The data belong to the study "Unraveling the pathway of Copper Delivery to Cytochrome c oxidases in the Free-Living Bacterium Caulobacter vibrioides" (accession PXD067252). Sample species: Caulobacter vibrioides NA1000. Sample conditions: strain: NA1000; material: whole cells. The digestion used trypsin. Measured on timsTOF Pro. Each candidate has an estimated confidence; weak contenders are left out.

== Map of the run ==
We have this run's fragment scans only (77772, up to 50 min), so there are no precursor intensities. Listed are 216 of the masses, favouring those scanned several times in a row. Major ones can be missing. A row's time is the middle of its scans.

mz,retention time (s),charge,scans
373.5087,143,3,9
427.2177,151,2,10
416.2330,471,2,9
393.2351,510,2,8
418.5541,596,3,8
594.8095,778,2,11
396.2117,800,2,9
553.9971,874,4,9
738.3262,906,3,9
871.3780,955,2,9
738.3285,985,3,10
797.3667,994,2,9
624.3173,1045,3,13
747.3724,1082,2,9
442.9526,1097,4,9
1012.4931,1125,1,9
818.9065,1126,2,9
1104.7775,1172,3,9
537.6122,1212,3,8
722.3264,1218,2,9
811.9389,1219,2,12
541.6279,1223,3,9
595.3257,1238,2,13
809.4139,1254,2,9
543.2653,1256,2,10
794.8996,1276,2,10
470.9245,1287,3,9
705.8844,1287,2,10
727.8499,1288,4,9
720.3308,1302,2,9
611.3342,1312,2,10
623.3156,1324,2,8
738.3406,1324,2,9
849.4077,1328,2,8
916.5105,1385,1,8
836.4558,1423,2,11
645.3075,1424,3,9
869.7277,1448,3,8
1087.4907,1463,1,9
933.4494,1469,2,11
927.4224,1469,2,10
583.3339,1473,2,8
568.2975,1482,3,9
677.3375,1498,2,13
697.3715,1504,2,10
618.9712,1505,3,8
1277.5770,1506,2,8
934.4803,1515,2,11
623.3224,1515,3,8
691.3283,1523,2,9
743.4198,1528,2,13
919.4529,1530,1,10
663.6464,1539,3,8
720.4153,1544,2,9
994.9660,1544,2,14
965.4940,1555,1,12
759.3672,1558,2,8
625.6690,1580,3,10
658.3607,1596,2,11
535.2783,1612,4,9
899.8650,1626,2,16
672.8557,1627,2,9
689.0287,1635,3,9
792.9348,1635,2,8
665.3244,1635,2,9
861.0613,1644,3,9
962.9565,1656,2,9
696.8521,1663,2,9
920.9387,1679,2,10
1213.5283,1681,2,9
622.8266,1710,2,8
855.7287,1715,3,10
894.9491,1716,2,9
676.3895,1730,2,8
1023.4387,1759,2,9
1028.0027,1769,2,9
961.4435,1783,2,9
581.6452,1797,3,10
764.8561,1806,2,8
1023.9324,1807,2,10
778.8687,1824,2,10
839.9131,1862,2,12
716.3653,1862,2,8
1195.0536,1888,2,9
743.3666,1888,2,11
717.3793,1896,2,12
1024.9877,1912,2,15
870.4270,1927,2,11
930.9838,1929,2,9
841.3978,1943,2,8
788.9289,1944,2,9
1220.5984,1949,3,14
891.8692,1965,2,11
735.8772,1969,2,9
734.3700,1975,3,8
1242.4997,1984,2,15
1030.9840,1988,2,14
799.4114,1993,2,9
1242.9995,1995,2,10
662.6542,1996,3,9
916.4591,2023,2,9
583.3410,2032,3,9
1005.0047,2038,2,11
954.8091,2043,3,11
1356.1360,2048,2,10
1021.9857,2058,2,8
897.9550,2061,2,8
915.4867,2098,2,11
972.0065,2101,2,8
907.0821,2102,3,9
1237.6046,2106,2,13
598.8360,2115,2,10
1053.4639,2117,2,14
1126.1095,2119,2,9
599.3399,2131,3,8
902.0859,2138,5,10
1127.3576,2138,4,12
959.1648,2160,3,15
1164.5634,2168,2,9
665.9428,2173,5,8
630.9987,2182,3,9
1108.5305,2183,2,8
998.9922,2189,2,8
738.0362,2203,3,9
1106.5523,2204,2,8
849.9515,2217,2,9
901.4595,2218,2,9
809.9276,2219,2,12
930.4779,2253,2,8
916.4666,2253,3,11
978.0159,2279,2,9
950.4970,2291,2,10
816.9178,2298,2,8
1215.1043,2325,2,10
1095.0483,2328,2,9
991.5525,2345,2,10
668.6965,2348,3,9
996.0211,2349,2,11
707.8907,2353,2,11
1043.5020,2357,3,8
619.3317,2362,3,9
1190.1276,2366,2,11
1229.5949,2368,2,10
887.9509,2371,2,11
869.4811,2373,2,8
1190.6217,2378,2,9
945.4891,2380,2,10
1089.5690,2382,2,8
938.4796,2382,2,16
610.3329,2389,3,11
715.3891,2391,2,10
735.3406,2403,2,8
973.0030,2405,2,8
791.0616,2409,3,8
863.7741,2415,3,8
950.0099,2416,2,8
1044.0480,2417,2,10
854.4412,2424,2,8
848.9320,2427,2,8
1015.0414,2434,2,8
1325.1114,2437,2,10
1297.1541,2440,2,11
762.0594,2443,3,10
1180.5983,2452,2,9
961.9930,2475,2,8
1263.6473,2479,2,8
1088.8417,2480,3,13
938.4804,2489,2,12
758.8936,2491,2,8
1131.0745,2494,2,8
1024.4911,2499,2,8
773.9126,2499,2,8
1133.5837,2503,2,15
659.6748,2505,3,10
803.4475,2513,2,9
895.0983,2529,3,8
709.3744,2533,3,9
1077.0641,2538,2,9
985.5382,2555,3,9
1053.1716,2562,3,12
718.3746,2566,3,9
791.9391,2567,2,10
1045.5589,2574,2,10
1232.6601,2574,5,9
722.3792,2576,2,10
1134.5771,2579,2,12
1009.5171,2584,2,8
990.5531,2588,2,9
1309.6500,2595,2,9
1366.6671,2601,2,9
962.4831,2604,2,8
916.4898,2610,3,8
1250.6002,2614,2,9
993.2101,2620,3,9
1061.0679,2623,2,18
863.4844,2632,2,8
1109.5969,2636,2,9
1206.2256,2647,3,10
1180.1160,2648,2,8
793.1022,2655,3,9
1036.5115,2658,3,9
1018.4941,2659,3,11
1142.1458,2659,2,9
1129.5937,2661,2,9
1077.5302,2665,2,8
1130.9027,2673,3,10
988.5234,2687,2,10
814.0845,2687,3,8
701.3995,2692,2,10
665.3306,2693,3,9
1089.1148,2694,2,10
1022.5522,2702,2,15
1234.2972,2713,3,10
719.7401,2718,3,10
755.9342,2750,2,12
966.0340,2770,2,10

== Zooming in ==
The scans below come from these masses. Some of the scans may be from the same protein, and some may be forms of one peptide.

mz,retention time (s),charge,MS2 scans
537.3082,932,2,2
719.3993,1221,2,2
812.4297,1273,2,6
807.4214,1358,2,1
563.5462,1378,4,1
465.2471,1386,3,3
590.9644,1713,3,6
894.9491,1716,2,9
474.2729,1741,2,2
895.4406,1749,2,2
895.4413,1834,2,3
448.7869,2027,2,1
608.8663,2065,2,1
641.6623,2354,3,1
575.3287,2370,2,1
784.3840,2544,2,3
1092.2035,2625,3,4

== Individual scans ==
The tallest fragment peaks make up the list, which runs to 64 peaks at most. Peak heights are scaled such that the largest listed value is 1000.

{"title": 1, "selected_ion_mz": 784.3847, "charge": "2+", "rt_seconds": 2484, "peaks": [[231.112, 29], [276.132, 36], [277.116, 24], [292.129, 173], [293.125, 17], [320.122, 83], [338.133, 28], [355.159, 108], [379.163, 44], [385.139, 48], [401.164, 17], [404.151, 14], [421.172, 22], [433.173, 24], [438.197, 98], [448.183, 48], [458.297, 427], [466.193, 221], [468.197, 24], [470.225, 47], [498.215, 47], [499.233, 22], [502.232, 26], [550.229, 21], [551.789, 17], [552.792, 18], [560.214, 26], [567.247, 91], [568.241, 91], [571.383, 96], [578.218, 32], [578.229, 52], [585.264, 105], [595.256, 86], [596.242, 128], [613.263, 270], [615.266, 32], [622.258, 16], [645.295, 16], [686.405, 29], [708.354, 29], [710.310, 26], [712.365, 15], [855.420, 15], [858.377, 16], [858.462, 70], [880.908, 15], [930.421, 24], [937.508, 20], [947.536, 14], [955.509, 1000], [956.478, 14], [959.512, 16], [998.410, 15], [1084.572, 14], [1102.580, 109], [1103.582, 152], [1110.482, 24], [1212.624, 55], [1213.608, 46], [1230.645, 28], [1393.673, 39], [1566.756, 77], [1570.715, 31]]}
Ions assigned: y4+ = 458.297, y5+ = 571.383, y6+ = 686.405, y8+ = 858.462, y9+ = 955.509, y10+ = 1102.580, y10++ = 551.789, y11+ = 1230.645, y12+ = 1393.673, b3+ = 338.133, b4+ = 466.193, b5+ = 613.263, b6+ = 710.310, b10+ = 1110.482, y9-H2O+ = 937.508, y10-H2O+ = 1084.572, y11-H2O+ = 1212.624, y11-NH3+ = 1213.608, b3-H2O+ = 320.122, b4-H2O+ = 448.183, b5-H2O+ = 595.256, b5-NH3+ = 596.242, a4+ = 438.197, a5+ = 585.264, internal-QF = 276.132, internal-YQ = 292.129, internal-SYQ = 379.163, internal-GDDI = 401.164
Top hit: SSYQFPGDDIPITK
Estimated confidence: confident

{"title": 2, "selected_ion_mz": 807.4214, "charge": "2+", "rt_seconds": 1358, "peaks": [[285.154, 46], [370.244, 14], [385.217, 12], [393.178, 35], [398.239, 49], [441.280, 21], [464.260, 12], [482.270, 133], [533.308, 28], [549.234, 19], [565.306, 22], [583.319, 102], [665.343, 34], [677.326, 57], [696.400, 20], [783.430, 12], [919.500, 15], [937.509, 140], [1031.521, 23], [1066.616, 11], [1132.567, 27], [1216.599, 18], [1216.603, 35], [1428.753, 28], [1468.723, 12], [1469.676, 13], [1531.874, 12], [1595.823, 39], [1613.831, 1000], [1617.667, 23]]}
Ions assigned: y3+ = 385.217, y4+ = 482.270, y5+ = 583.319, y6+ = 696.400, y7+ = 783.430, y9+ = 937.509, y10++ = 533.308, y11+ = 1216.599, y12++ = 665.343, y13+ = 1428.753, b3+ = 285.154, b4+ = 398.239, b5+ = 549.234, b6+ = 677.326, b10+ = 1031.521, b11+ = 1132.567, y4-H2O+ = 464.260, y5-H2O+ = 565.306, y9-H2O+ = 919.500, a4+ = 370.244, parent+ = 1613.831, internal-LC(triox)K = 393.178
Top hit: GQVLC(triox)KPGSITPHTK
Estimated confidence: probable

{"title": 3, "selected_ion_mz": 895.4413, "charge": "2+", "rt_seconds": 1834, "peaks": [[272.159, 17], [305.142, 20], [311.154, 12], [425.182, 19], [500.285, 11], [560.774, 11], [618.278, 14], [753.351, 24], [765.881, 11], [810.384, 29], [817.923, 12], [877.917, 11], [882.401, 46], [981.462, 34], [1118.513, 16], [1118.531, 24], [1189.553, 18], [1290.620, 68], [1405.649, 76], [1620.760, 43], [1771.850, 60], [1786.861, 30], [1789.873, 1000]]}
Ions assigned: y6+ = 753.351, y7+ = 882.401, y8+ = 981.462, y9+ = 1118.531, y10+ = 1189.553, y11+ = 1290.620, y12+ = 1405.649, y14++ = 810.384, b3+ = 272.159, parent+ = 1789.873
Top hit: GITIN(deam)TAHVEYETANR
Estimated confidence: confident

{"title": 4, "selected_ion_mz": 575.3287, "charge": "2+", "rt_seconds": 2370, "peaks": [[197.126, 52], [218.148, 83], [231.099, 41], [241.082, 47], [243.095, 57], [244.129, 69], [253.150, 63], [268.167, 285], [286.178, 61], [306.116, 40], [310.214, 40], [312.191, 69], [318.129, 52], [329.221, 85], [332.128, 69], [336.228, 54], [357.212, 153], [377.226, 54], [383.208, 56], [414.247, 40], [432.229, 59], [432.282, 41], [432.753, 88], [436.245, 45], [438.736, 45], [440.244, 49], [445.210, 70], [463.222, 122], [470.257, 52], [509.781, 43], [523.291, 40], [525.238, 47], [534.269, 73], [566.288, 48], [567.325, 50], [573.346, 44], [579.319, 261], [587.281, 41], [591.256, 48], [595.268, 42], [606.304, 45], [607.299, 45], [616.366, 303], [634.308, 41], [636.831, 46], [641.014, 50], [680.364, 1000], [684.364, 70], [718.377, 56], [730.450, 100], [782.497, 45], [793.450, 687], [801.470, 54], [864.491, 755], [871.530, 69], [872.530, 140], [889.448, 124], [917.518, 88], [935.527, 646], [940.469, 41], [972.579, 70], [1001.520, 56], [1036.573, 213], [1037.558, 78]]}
Ions assigned: y2+ = 218.148, y4+ = 432.282, y5+ = 579.319, y6+ = 680.364, y7+ = 793.450, y8+ = 864.491, y8++ = 432.753, y9+ = 935.527, y10+ = 1036.573, b3+ = 286.178, b4+ = 357.212, b7+ = 718.377, y6-CH4SO+ = 616.366, y9-CH4SO+ = 871.530, y9-H2O+ = 917.518, y10-CH4SO+ = 972.579, y10-H2O++ = 509.781, b2-H2O+ = 197.126, b3-H2O+ = 268.167, a4+ = 329.221, internal-TAA = 244.129, internal-ITM(ox)T = 463.222
Top hit: LTAAITM(ox)TLAK
Estimated confidence: confident

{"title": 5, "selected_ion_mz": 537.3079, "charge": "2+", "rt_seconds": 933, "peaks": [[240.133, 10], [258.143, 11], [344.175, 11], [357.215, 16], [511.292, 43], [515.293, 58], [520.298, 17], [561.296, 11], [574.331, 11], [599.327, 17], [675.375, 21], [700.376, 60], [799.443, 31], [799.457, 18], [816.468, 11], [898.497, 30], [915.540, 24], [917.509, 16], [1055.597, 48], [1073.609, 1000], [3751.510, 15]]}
Ions assigned: y7+ = 816.468, y8+ = 915.540, b3+ = 258.143, b4+ = 357.215, y5-NH3+ = 599.327, y6-NH3+ = 700.376, y7-NH3+ = 799.443, y8-NH3+ = 898.497, b3-H2O+ = 240.133, parent+ = 1073.609
Top hit: GTVVTGRVER
Estimated confidence: probable

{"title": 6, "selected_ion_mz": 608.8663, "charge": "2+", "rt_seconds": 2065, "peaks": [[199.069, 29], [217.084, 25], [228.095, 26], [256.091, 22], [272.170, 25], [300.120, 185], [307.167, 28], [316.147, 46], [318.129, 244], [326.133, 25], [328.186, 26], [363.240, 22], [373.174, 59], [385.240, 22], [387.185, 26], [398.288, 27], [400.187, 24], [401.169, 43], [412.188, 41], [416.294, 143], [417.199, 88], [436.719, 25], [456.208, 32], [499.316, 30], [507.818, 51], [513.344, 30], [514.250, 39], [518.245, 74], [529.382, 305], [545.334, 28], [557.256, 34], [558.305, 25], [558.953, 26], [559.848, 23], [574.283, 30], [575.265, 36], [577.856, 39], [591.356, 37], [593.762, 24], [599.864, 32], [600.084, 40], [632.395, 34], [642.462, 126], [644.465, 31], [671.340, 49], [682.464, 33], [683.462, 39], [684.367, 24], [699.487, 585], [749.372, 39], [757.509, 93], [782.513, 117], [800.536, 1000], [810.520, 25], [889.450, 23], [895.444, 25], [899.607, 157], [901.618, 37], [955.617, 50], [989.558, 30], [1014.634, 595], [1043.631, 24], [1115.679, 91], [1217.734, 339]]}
Ions assigned: y3+ = 416.294, y4+ = 529.382, y5+ = 642.462, y6+ = 699.487, y7+ = 800.536, y8+ = 899.607, y9+ = 1014.634, y9++ = 507.818, y10+ = 1115.679, b3+ = 318.129, b4+ = 417.199, b5+ = 518.245, b6+ = 575.265, y3-H2O+ = 398.288, y6-NH3+ = 682.464, y7-H2O+ = 782.513, b3-H2O+ = 300.120, b6-H2O+ = 557.256, parent-H2O++ = 599.864, internal-TD-H2O = 199.069, internal-TD = 217.084, internal-DVTG = 373.174
Top hit: TTDVTGIIKLR
Estimated confidence: confident

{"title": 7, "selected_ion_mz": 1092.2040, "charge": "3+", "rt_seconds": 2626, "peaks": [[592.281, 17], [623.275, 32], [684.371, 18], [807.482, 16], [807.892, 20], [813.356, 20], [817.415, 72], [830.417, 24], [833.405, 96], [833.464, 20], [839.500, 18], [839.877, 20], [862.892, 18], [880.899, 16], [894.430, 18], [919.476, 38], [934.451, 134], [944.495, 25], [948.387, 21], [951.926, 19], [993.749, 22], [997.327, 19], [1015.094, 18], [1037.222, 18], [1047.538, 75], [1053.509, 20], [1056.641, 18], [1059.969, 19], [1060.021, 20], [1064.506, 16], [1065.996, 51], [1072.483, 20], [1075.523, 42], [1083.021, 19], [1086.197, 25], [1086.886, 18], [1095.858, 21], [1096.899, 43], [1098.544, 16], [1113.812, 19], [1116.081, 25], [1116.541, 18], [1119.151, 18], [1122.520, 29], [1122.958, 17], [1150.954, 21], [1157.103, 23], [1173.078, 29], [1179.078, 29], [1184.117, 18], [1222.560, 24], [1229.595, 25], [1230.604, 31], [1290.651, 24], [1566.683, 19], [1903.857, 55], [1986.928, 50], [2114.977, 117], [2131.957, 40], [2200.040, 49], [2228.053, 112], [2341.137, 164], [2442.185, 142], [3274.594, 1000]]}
Ions assigned: y5+ = 623.275, y7+ = 833.405, y8+ = 934.451, y9+ = 1047.538, y20+ = 2200.040, b6+ = 684.371, b8+ = 944.495, b9+ = 1075.523, b11+ = 1229.595, b19+ = 2114.977, b20+ = 2228.053, b21+ = 2341.137, b22+ = 2442.185, parent-H2O+++ = 1086.197, parent+ = 3274.594, b11+ isotope = 1230.604
Top hit: LREGVEM(ox)IMPGDNAELDVELITPIAM(ox)EEK
Estimated confidence: likely
Not ruled out: LREGVEMIM(ox)PGDNAELDVELITPIAM(ox)EEK, unlikely

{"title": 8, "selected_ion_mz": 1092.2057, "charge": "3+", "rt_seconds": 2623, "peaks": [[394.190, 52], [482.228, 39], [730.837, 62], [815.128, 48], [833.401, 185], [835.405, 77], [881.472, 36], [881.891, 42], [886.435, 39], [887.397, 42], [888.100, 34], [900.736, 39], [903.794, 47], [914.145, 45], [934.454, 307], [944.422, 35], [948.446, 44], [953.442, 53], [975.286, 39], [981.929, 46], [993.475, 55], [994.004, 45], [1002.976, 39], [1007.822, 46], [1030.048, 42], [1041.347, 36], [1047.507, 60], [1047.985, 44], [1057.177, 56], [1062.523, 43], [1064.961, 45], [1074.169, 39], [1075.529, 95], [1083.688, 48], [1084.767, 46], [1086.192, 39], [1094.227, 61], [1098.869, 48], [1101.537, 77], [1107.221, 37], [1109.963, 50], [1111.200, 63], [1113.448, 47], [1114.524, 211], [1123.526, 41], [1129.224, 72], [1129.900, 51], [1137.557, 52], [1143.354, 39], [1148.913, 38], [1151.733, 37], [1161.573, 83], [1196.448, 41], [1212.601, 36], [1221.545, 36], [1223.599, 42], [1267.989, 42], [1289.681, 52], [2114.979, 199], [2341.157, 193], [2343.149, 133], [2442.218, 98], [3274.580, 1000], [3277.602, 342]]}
Ions assigned: y7+ = 833.401, y8+ = 934.454, y11+ = 1289.681, b9+ = 1075.529, b16++ = 886.435, b18++ = 993.475, b19+ = 2114.979, b20++ = 1114.524, b21+ = 2341.157, b22+ = 2442.218, b22-H2O++ = 1212.601, parent-H2O+++ = 1086.192
Top hit: LREGVEMIM(ox)PGDNAELDVELITPIAM(ox)EEK
Estimated confidence: possible
Not ruled out: LREGVEM(ox)IMPGDNAELDVELITPIAM(ox)EEK, possible

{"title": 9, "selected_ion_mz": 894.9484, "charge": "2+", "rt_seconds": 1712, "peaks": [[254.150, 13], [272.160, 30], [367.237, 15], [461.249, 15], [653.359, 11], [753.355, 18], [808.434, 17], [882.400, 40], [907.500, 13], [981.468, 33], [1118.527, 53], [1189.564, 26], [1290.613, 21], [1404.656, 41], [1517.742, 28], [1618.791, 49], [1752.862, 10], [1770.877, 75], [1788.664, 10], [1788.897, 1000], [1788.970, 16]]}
Against scan 3, the neutral mass is about 0.99 Da lighter. Recurring here: that scan's b3+, y6+, y7+, y8+, y9+, y10+ and y11+. Shifted by that mass: that scan's y12+ to 1404.656.
Ions assigned: y4+ = 461.249, y6+ = 753.355, y7+ = 882.400, y8+ = 981.468, y9+ = 1118.527, y10+ = 1189.564, y11+ = 1290.613, y12+ = 1404.656, y13+ = 1517.742, y14+ = 1618.791, b3+ = 272.160, b8+ = 808.434, b9+ = 907.500, b3-H2O+ = 254.150, b4-H2O+ = 367.237, b7-H2O+ = 653.359, parent+ = 1788.897
Top hit: GITINTAHVEYETANR
Estimated confidence: confident

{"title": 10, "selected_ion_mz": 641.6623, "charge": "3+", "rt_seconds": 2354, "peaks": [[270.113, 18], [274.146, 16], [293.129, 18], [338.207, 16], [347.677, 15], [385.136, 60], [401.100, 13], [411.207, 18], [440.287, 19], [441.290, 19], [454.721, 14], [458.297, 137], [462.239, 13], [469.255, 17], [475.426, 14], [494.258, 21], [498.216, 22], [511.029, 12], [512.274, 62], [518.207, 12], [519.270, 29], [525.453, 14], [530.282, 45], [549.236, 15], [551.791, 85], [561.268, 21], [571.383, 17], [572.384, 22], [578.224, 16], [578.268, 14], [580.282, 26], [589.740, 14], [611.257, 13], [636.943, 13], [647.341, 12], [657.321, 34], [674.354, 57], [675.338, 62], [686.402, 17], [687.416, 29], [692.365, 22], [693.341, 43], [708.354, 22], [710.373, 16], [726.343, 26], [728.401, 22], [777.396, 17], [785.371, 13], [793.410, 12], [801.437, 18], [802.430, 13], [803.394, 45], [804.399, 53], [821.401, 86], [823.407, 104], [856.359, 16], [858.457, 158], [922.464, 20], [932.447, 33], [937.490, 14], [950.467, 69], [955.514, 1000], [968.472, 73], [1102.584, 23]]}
Relative to scan 1, this peptide measures about 355.21 Da heavier. Shared peaks include that scan's y4+, y5+, y6+, y8+, y9+, y10+ and y10++. Shifted by that mass: scan 1's b3+ to 693.341 (b6+ here), b4+ to 821.401 (b7+ here), b5+ to 968.472 (b8+ here).
Ions assigned: y4+ = 458.297, y5+ = 571.383, y6+ = 686.402, y7+ = 801.437, y8+ = 858.457, y9+ = 955.514, y10+ = 1102.584, y10++ = 551.791, b5+ = 530.282, b6+ = 693.341, b7+ = 821.401, b8+ = 968.472, y4-H2O+ = 440.287, y9-H2O+ = 937.490, y9-H2O++ = 469.255, b3-H2O+ = 338.207, b5-H2O+ = 512.274, b6-H2O+ = 675.338, b7-H2O+ = 803.394, b8-H2O+ = 950.467, a7+ = 793.410, internal-PGDD = 385.136, internal-PGDDI = 498.216
Top hit: ELLSSYQFPGDDIPITK
Estimated confidence: confident

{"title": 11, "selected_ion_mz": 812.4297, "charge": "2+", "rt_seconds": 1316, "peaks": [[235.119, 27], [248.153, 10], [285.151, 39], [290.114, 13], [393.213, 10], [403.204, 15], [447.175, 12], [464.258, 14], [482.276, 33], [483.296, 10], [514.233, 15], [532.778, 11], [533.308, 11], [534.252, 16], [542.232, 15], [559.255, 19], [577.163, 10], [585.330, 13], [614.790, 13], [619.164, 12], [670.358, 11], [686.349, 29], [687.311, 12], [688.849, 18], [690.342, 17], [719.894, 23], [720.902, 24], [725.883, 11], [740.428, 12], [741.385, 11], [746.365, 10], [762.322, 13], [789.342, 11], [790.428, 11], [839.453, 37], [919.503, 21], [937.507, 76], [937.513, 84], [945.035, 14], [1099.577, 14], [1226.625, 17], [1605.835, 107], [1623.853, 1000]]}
Ions assigned: no ion series assigned
Top hit: no reliable match

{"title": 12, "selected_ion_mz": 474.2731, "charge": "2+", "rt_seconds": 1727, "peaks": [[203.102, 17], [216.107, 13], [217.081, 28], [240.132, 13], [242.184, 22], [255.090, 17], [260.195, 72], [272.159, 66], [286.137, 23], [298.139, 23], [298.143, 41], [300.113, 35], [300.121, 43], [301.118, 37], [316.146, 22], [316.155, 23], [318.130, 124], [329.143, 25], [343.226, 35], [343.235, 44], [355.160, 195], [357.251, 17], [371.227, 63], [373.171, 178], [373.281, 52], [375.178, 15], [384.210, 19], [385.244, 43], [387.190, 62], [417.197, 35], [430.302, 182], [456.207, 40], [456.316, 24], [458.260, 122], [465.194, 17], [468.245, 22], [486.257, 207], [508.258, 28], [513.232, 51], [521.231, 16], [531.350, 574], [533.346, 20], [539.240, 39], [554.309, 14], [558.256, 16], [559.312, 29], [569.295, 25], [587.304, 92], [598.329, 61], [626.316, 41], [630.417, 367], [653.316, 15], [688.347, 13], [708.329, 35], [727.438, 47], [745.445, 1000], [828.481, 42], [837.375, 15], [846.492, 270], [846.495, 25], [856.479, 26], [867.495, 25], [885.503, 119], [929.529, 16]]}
Relative to scan 6, the neutral mass is about 269.19 Da lighter. The peaks in common include that scan's b3+ and b4+. Moved by the same mass: that scan's y4+ to 260.195 (y2+ here), y5+ to 373.281 (y3+ here), y6+ to 430.302 (y4+ here), y7+ to 531.350 (y5+ here), y8+ to 630.417 (y6+ here).
Ions assigned: y2+ = 260.195, y3+ = 373.281, y4+ = 430.302, y5+ = 531.350, y6+ = 630.417, y7+ = 745.445, y8+ = 846.492, b2+ = 203.102, b3+ = 318.130, b4+ = 417.197, b7+ = 688.347, y2-H2O+ = 242.184, y7-H2O+ = 727.438, y8-H2O+ = 828.481, b3-H2O+ = 300.121, internal-TD = 217.081, internal-TGI = 272.159, internal-VTGI = 371.227, internal-DVTG = 373.171, internal-TGII = 385.244
Top hit: TTDVTGIIK
Estimated confidence: confident

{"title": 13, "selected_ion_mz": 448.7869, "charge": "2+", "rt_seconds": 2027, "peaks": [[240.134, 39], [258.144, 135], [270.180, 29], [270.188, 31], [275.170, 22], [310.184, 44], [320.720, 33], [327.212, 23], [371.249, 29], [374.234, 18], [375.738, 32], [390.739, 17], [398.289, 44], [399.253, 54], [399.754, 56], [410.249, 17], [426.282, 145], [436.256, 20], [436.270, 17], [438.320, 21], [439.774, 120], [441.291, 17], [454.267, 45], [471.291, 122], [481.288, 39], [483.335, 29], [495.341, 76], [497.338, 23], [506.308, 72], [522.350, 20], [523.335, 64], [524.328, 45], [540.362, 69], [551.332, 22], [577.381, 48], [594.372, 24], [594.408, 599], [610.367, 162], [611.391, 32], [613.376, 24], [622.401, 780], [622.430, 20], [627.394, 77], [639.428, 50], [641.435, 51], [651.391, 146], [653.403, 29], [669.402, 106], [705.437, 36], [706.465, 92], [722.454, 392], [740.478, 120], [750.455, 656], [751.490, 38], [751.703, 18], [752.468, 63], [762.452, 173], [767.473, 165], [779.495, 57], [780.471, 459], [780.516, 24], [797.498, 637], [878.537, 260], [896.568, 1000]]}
Ions assigned: y2+ = 275.170, y3+ = 374.234, y4+ = 471.291, y5+ = 627.394, y6+ = 740.478, y7+ = 797.498, y7++ = 399.253, b3+ = 270.180, b4+ = 426.282, b5+ = 523.335, b6+ = 622.401, b7+ = 750.455, b7++ = 375.738, y2-NH3+ = 258.144, y4-NH3+ = 454.267, y5-NH3+ = 610.367, y7-NH3+ = 780.471, y7-NH3++ = 390.739, b5-NH3+ = 506.308, a4+ = 398.289, a5+ = 495.341, a6+ = 594.408, parent+ = 896.568, internal-GIR = 327.212, internal-RPVQ = 481.288, y7++ isotope = 399.754
Top hit: VGIRPVQK
Estimated confidence: confident

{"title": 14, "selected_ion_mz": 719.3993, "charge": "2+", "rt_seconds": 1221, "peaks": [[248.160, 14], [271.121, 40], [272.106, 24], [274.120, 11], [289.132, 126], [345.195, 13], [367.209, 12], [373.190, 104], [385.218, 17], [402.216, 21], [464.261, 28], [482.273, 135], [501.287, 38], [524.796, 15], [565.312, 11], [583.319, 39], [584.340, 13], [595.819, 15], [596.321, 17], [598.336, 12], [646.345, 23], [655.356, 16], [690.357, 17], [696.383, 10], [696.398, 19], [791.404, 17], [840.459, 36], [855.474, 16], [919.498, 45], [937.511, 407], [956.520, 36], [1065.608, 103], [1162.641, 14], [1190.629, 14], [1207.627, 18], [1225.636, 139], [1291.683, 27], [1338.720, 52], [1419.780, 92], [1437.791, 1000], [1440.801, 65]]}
Against scan 2, the neutral mass is about 176.04 Da lighter. Recurring here: scan 2's y3+, y4+, y5+, y6+ and y9+. Moved by the same mass: scan 2's b5+ to 373.190 (b3+ here), b6+ to 501.287 (b4+ here), b10+ to 855.474 (b8+ here), b11+ to 956.520 (b9+ here).
Ions assigned: y2+ = 248.160, y3+ = 385.218, y4+ = 482.273, y5+ = 583.319, y6+ = 696.398, y8+ = 840.459, y9+ = 937.511, y10+ = 1065.608, y11+ = 1225.636, y12+ = 1338.720, b3+ = 373.190, b4+ = 501.287, b5+ = 598.336, b6+ = 655.356, b8+ = 855.474, b9+ = 956.520, b11+ = 1190.629, b11++ = 595.819, b12+ = 1291.683, b12++ = 646.345, y3-H2O+ = 367.209, y4-H2O+ = 464.261, y5-H2O+ = 565.312, y9-H2O+ = 919.498, y10-NH3++ = 524.796, y11-H2O+ = 1207.627, a3+ = 345.195, a11+ = 1162.641, parent+ = 1437.791, internal-LC(cam) = 274.120, internal-C(cam)K = 289.132, internal-LC(cam)K = 402.216, b11++ isotope = 596.321
Top hit: VLC(cam)KPGSITPHTK
Estimated confidence: confident

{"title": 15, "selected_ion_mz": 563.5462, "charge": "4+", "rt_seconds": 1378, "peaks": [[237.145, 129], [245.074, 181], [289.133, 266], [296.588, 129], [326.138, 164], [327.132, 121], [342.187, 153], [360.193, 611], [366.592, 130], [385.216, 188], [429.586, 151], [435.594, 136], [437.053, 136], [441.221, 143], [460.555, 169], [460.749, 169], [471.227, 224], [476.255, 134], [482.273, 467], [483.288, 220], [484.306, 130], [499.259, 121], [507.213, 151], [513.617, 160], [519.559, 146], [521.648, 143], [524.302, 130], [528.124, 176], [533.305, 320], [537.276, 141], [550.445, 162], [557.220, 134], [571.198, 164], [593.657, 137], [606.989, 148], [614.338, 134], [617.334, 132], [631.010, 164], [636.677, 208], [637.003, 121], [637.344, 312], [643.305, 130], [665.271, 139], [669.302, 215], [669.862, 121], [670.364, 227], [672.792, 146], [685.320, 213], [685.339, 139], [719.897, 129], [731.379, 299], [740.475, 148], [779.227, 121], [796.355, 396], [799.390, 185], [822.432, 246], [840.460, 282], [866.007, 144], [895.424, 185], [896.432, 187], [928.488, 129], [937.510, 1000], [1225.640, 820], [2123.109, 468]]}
Relative to scan 14, the neutral mass is about 813.37 Da heavier. The peaks in common include that scan's y3+, y4+, y8+, y9+ and y11+.
Ions assigned: y3+ = 385.216, y4+ = 482.273, y8+ = 840.460, y9+ = 937.510, y10++ = 533.305, y11+ = 1225.640, y12++ = 669.862, y16+++ = 593.657, y17+++ = 636.677, b2+ = 245.074, y8-H2O+ = 822.432, y9-NH3++ = 460.749, y10-H2O++ = 524.302, b3-H2O+ = 326.138, b7-H2O+ = 796.355, b8-H2O+ = 895.424, internal-RGQ = 342.187, internal-ERGQ = 471.227, b8-H2O+ isotope = 896.432
Top hit: EDVERGQVLC(cam)KPGSITPHTK
Estimated confidence: confident

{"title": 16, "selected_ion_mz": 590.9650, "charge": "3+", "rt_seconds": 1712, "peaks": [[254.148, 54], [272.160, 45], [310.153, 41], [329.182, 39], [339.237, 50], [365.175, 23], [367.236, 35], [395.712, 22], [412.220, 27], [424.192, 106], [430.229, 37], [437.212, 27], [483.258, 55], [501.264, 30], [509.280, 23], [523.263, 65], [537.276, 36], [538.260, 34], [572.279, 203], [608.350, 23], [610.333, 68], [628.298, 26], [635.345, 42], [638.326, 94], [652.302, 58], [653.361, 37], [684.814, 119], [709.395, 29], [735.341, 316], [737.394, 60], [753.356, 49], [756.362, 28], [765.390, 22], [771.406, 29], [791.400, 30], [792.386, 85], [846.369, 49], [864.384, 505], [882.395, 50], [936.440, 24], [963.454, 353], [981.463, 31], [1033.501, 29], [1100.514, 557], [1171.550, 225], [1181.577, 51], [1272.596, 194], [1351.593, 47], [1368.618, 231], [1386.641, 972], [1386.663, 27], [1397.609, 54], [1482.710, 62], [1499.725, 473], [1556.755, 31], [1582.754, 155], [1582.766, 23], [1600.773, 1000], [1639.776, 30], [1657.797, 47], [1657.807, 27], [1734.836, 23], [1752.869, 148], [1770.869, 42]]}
Compared with scan 9, this peptide measures about 18.01 Da lighter. Shared peaks include scan 9's b3+. Moved by the same mass: that scan's y6+ to 735.341, y7+ to 864.384, y8+ to 963.454, y9+ to 1100.514, y10+ to 1171.550.
Ions assigned: y5+ = 572.279, y6+ = 735.341, y7+ = 864.384, y8+ = 963.454, y9+ = 1100.514, y10+ = 1171.550, y11+ = 1272.596, y12+ = 1386.641, y13+ = 1499.725, y14+ = 1600.773, b3+ = 272.160, b14+ = 1482.710, y7-H2O+ = 846.369, y12-H2O+ = 1368.618, y12-H2O++ = 684.814, y14-H2O+ = 1582.766, b3-H2O+ = 254.148, b4-H2O+ = 367.236, b7-H2O+ = 653.361, b8-NH3+ = 791.400, b8-H2O++ = 395.712, parent+ = 1770.869, internal-TAH = 310.153, internal-TIN = 329.182, internal-NTAH = 424.192, internal-TINT = 430.229, internal-AHVE = 437.212
Top hit: GITINTAHVEYET(-h2o)ANR
Estimated confidence: possible
Not ruled out: GITINTAHVEYE(-h2o)TANR, unlikely

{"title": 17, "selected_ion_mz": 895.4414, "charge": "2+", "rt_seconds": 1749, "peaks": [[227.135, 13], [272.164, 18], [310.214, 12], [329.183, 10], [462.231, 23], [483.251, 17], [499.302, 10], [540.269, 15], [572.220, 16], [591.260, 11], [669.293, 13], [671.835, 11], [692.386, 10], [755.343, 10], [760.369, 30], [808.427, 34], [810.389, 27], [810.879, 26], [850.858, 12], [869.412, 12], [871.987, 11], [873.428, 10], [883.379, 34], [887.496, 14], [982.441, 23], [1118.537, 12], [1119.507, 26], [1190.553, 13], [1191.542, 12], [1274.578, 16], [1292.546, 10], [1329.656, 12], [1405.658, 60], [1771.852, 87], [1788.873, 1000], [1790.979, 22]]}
Same precursor as scan 3. A modification may sit on another residue here, which would move the fragments between the two sites. Shared peaks include that scan's b3+, y12+ and y14++.
Ions assigned: y4+ = 462.231, y7+ = 883.379, y8+ = 982.441, y9+ = 1119.507, y10+ = 1190.553, y12+ = 1405.658, y14++ = 810.389, b3+ = 272.164, b8+ = 808.427, y11-NH3+ = 1274.578
Top hit: GITINTAHVEYETAN(deam)R
Estimated confidence: probable

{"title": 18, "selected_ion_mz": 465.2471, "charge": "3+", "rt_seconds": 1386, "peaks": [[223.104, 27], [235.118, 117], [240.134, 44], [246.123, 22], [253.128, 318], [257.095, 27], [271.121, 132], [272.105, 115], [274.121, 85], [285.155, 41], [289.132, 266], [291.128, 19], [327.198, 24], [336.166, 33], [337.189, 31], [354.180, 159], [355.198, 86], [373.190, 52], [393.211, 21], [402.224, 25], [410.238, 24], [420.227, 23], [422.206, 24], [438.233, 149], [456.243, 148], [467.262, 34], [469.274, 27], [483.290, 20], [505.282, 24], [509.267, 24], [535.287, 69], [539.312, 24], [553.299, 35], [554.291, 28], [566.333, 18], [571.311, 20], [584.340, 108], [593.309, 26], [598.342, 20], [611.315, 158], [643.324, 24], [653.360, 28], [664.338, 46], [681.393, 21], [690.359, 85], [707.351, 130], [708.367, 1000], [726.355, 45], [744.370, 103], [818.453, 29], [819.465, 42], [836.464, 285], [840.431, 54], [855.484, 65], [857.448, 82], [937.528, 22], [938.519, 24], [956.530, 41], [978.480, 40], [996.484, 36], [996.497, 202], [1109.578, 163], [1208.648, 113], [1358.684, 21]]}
Compared with scan 2, this peptide measures about 220.11 Da lighter. Recurring here: scan 2's b3+. Shifted by that mass: that scan's y11+ to 996.497 (y9+ here), y13+ to 1208.648 (y11+ here).
Ions assigned: y2+ = 253.128, y3+ = 354.180, y4+ = 467.262, y5+ = 554.291, y6+ = 611.315, y7+ = 708.367, y8+ = 836.464, y9+ = 996.497, y10+ = 1109.578, y11+ = 1208.648, b3+ = 285.155, b8+ = 840.431, b11++ = 571.311, y2-H2O+ = 235.118, y3-H2O+ = 336.166, y6-H2O+ = 593.309, y7-H2O+ = 690.359, y8-H2O+ = 818.453, y9-H2O+ = 978.480, internal-LC(cam) = 274.121, internal-C(cam)K = 289.132, internal-PGSI = 355.198, internal-VLC(cam) = 373.190, internal-PGSIT = 456.243, internal-PGSITP = 553.299
Top hit: GQVLC(cam)KPGSITPH
Estimated confidence: confident

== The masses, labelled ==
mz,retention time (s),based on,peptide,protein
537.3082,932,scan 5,GTVVTGRVER,tufA
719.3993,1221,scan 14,VLC(cam)KPGSITPHTK,tufA
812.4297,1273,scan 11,not assigned,-
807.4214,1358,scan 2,GQVLC(triox)KPGSITPHTK,tufA
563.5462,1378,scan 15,EDVERGQVLC(cam)KPGSITPHTK,tufA
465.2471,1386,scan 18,GQVLC(cam)KPGSITPH,tufA
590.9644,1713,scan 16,GITINTAHVEYET(-h2o)ANR (uncertain),"tufA, if the peptide is right"
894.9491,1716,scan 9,GITINTAHVEYETANR,tufA
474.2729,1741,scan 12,TTDVTGIIK,tufA
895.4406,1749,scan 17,GITINTAHVEYETAN(deam)R,tufA
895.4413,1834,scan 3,GITIN(deam)TAHVEYETANR,tufA
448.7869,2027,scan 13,VGIRPVQK,tufA
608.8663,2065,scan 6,TTDVTGIIKLR,tufA
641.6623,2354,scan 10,ELLSSYQFPGDDIPITK,tufA
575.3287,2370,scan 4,LTAAITM(ox)TLAK,tufA
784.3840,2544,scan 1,SSYQFPGDDIPITK,tufA
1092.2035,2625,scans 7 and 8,LREGVEM(ox)IMPGDNAELDVELITPIAM(ox)EEK (site uncertain),tufA

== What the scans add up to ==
- Scans 1, 2, 3, 4, 5, 6, 7, 8, 9, 10, 12, 13, 14, 15, 17 and 18: 13 peptides of Elongation factor Tu (tufA, Q99QM0). These scans cover residues 28-38, 60-75, 156-172, 227-236, 248-255, 287-306 and 337-374 of its 396 residues. Scan 16 may belong here too.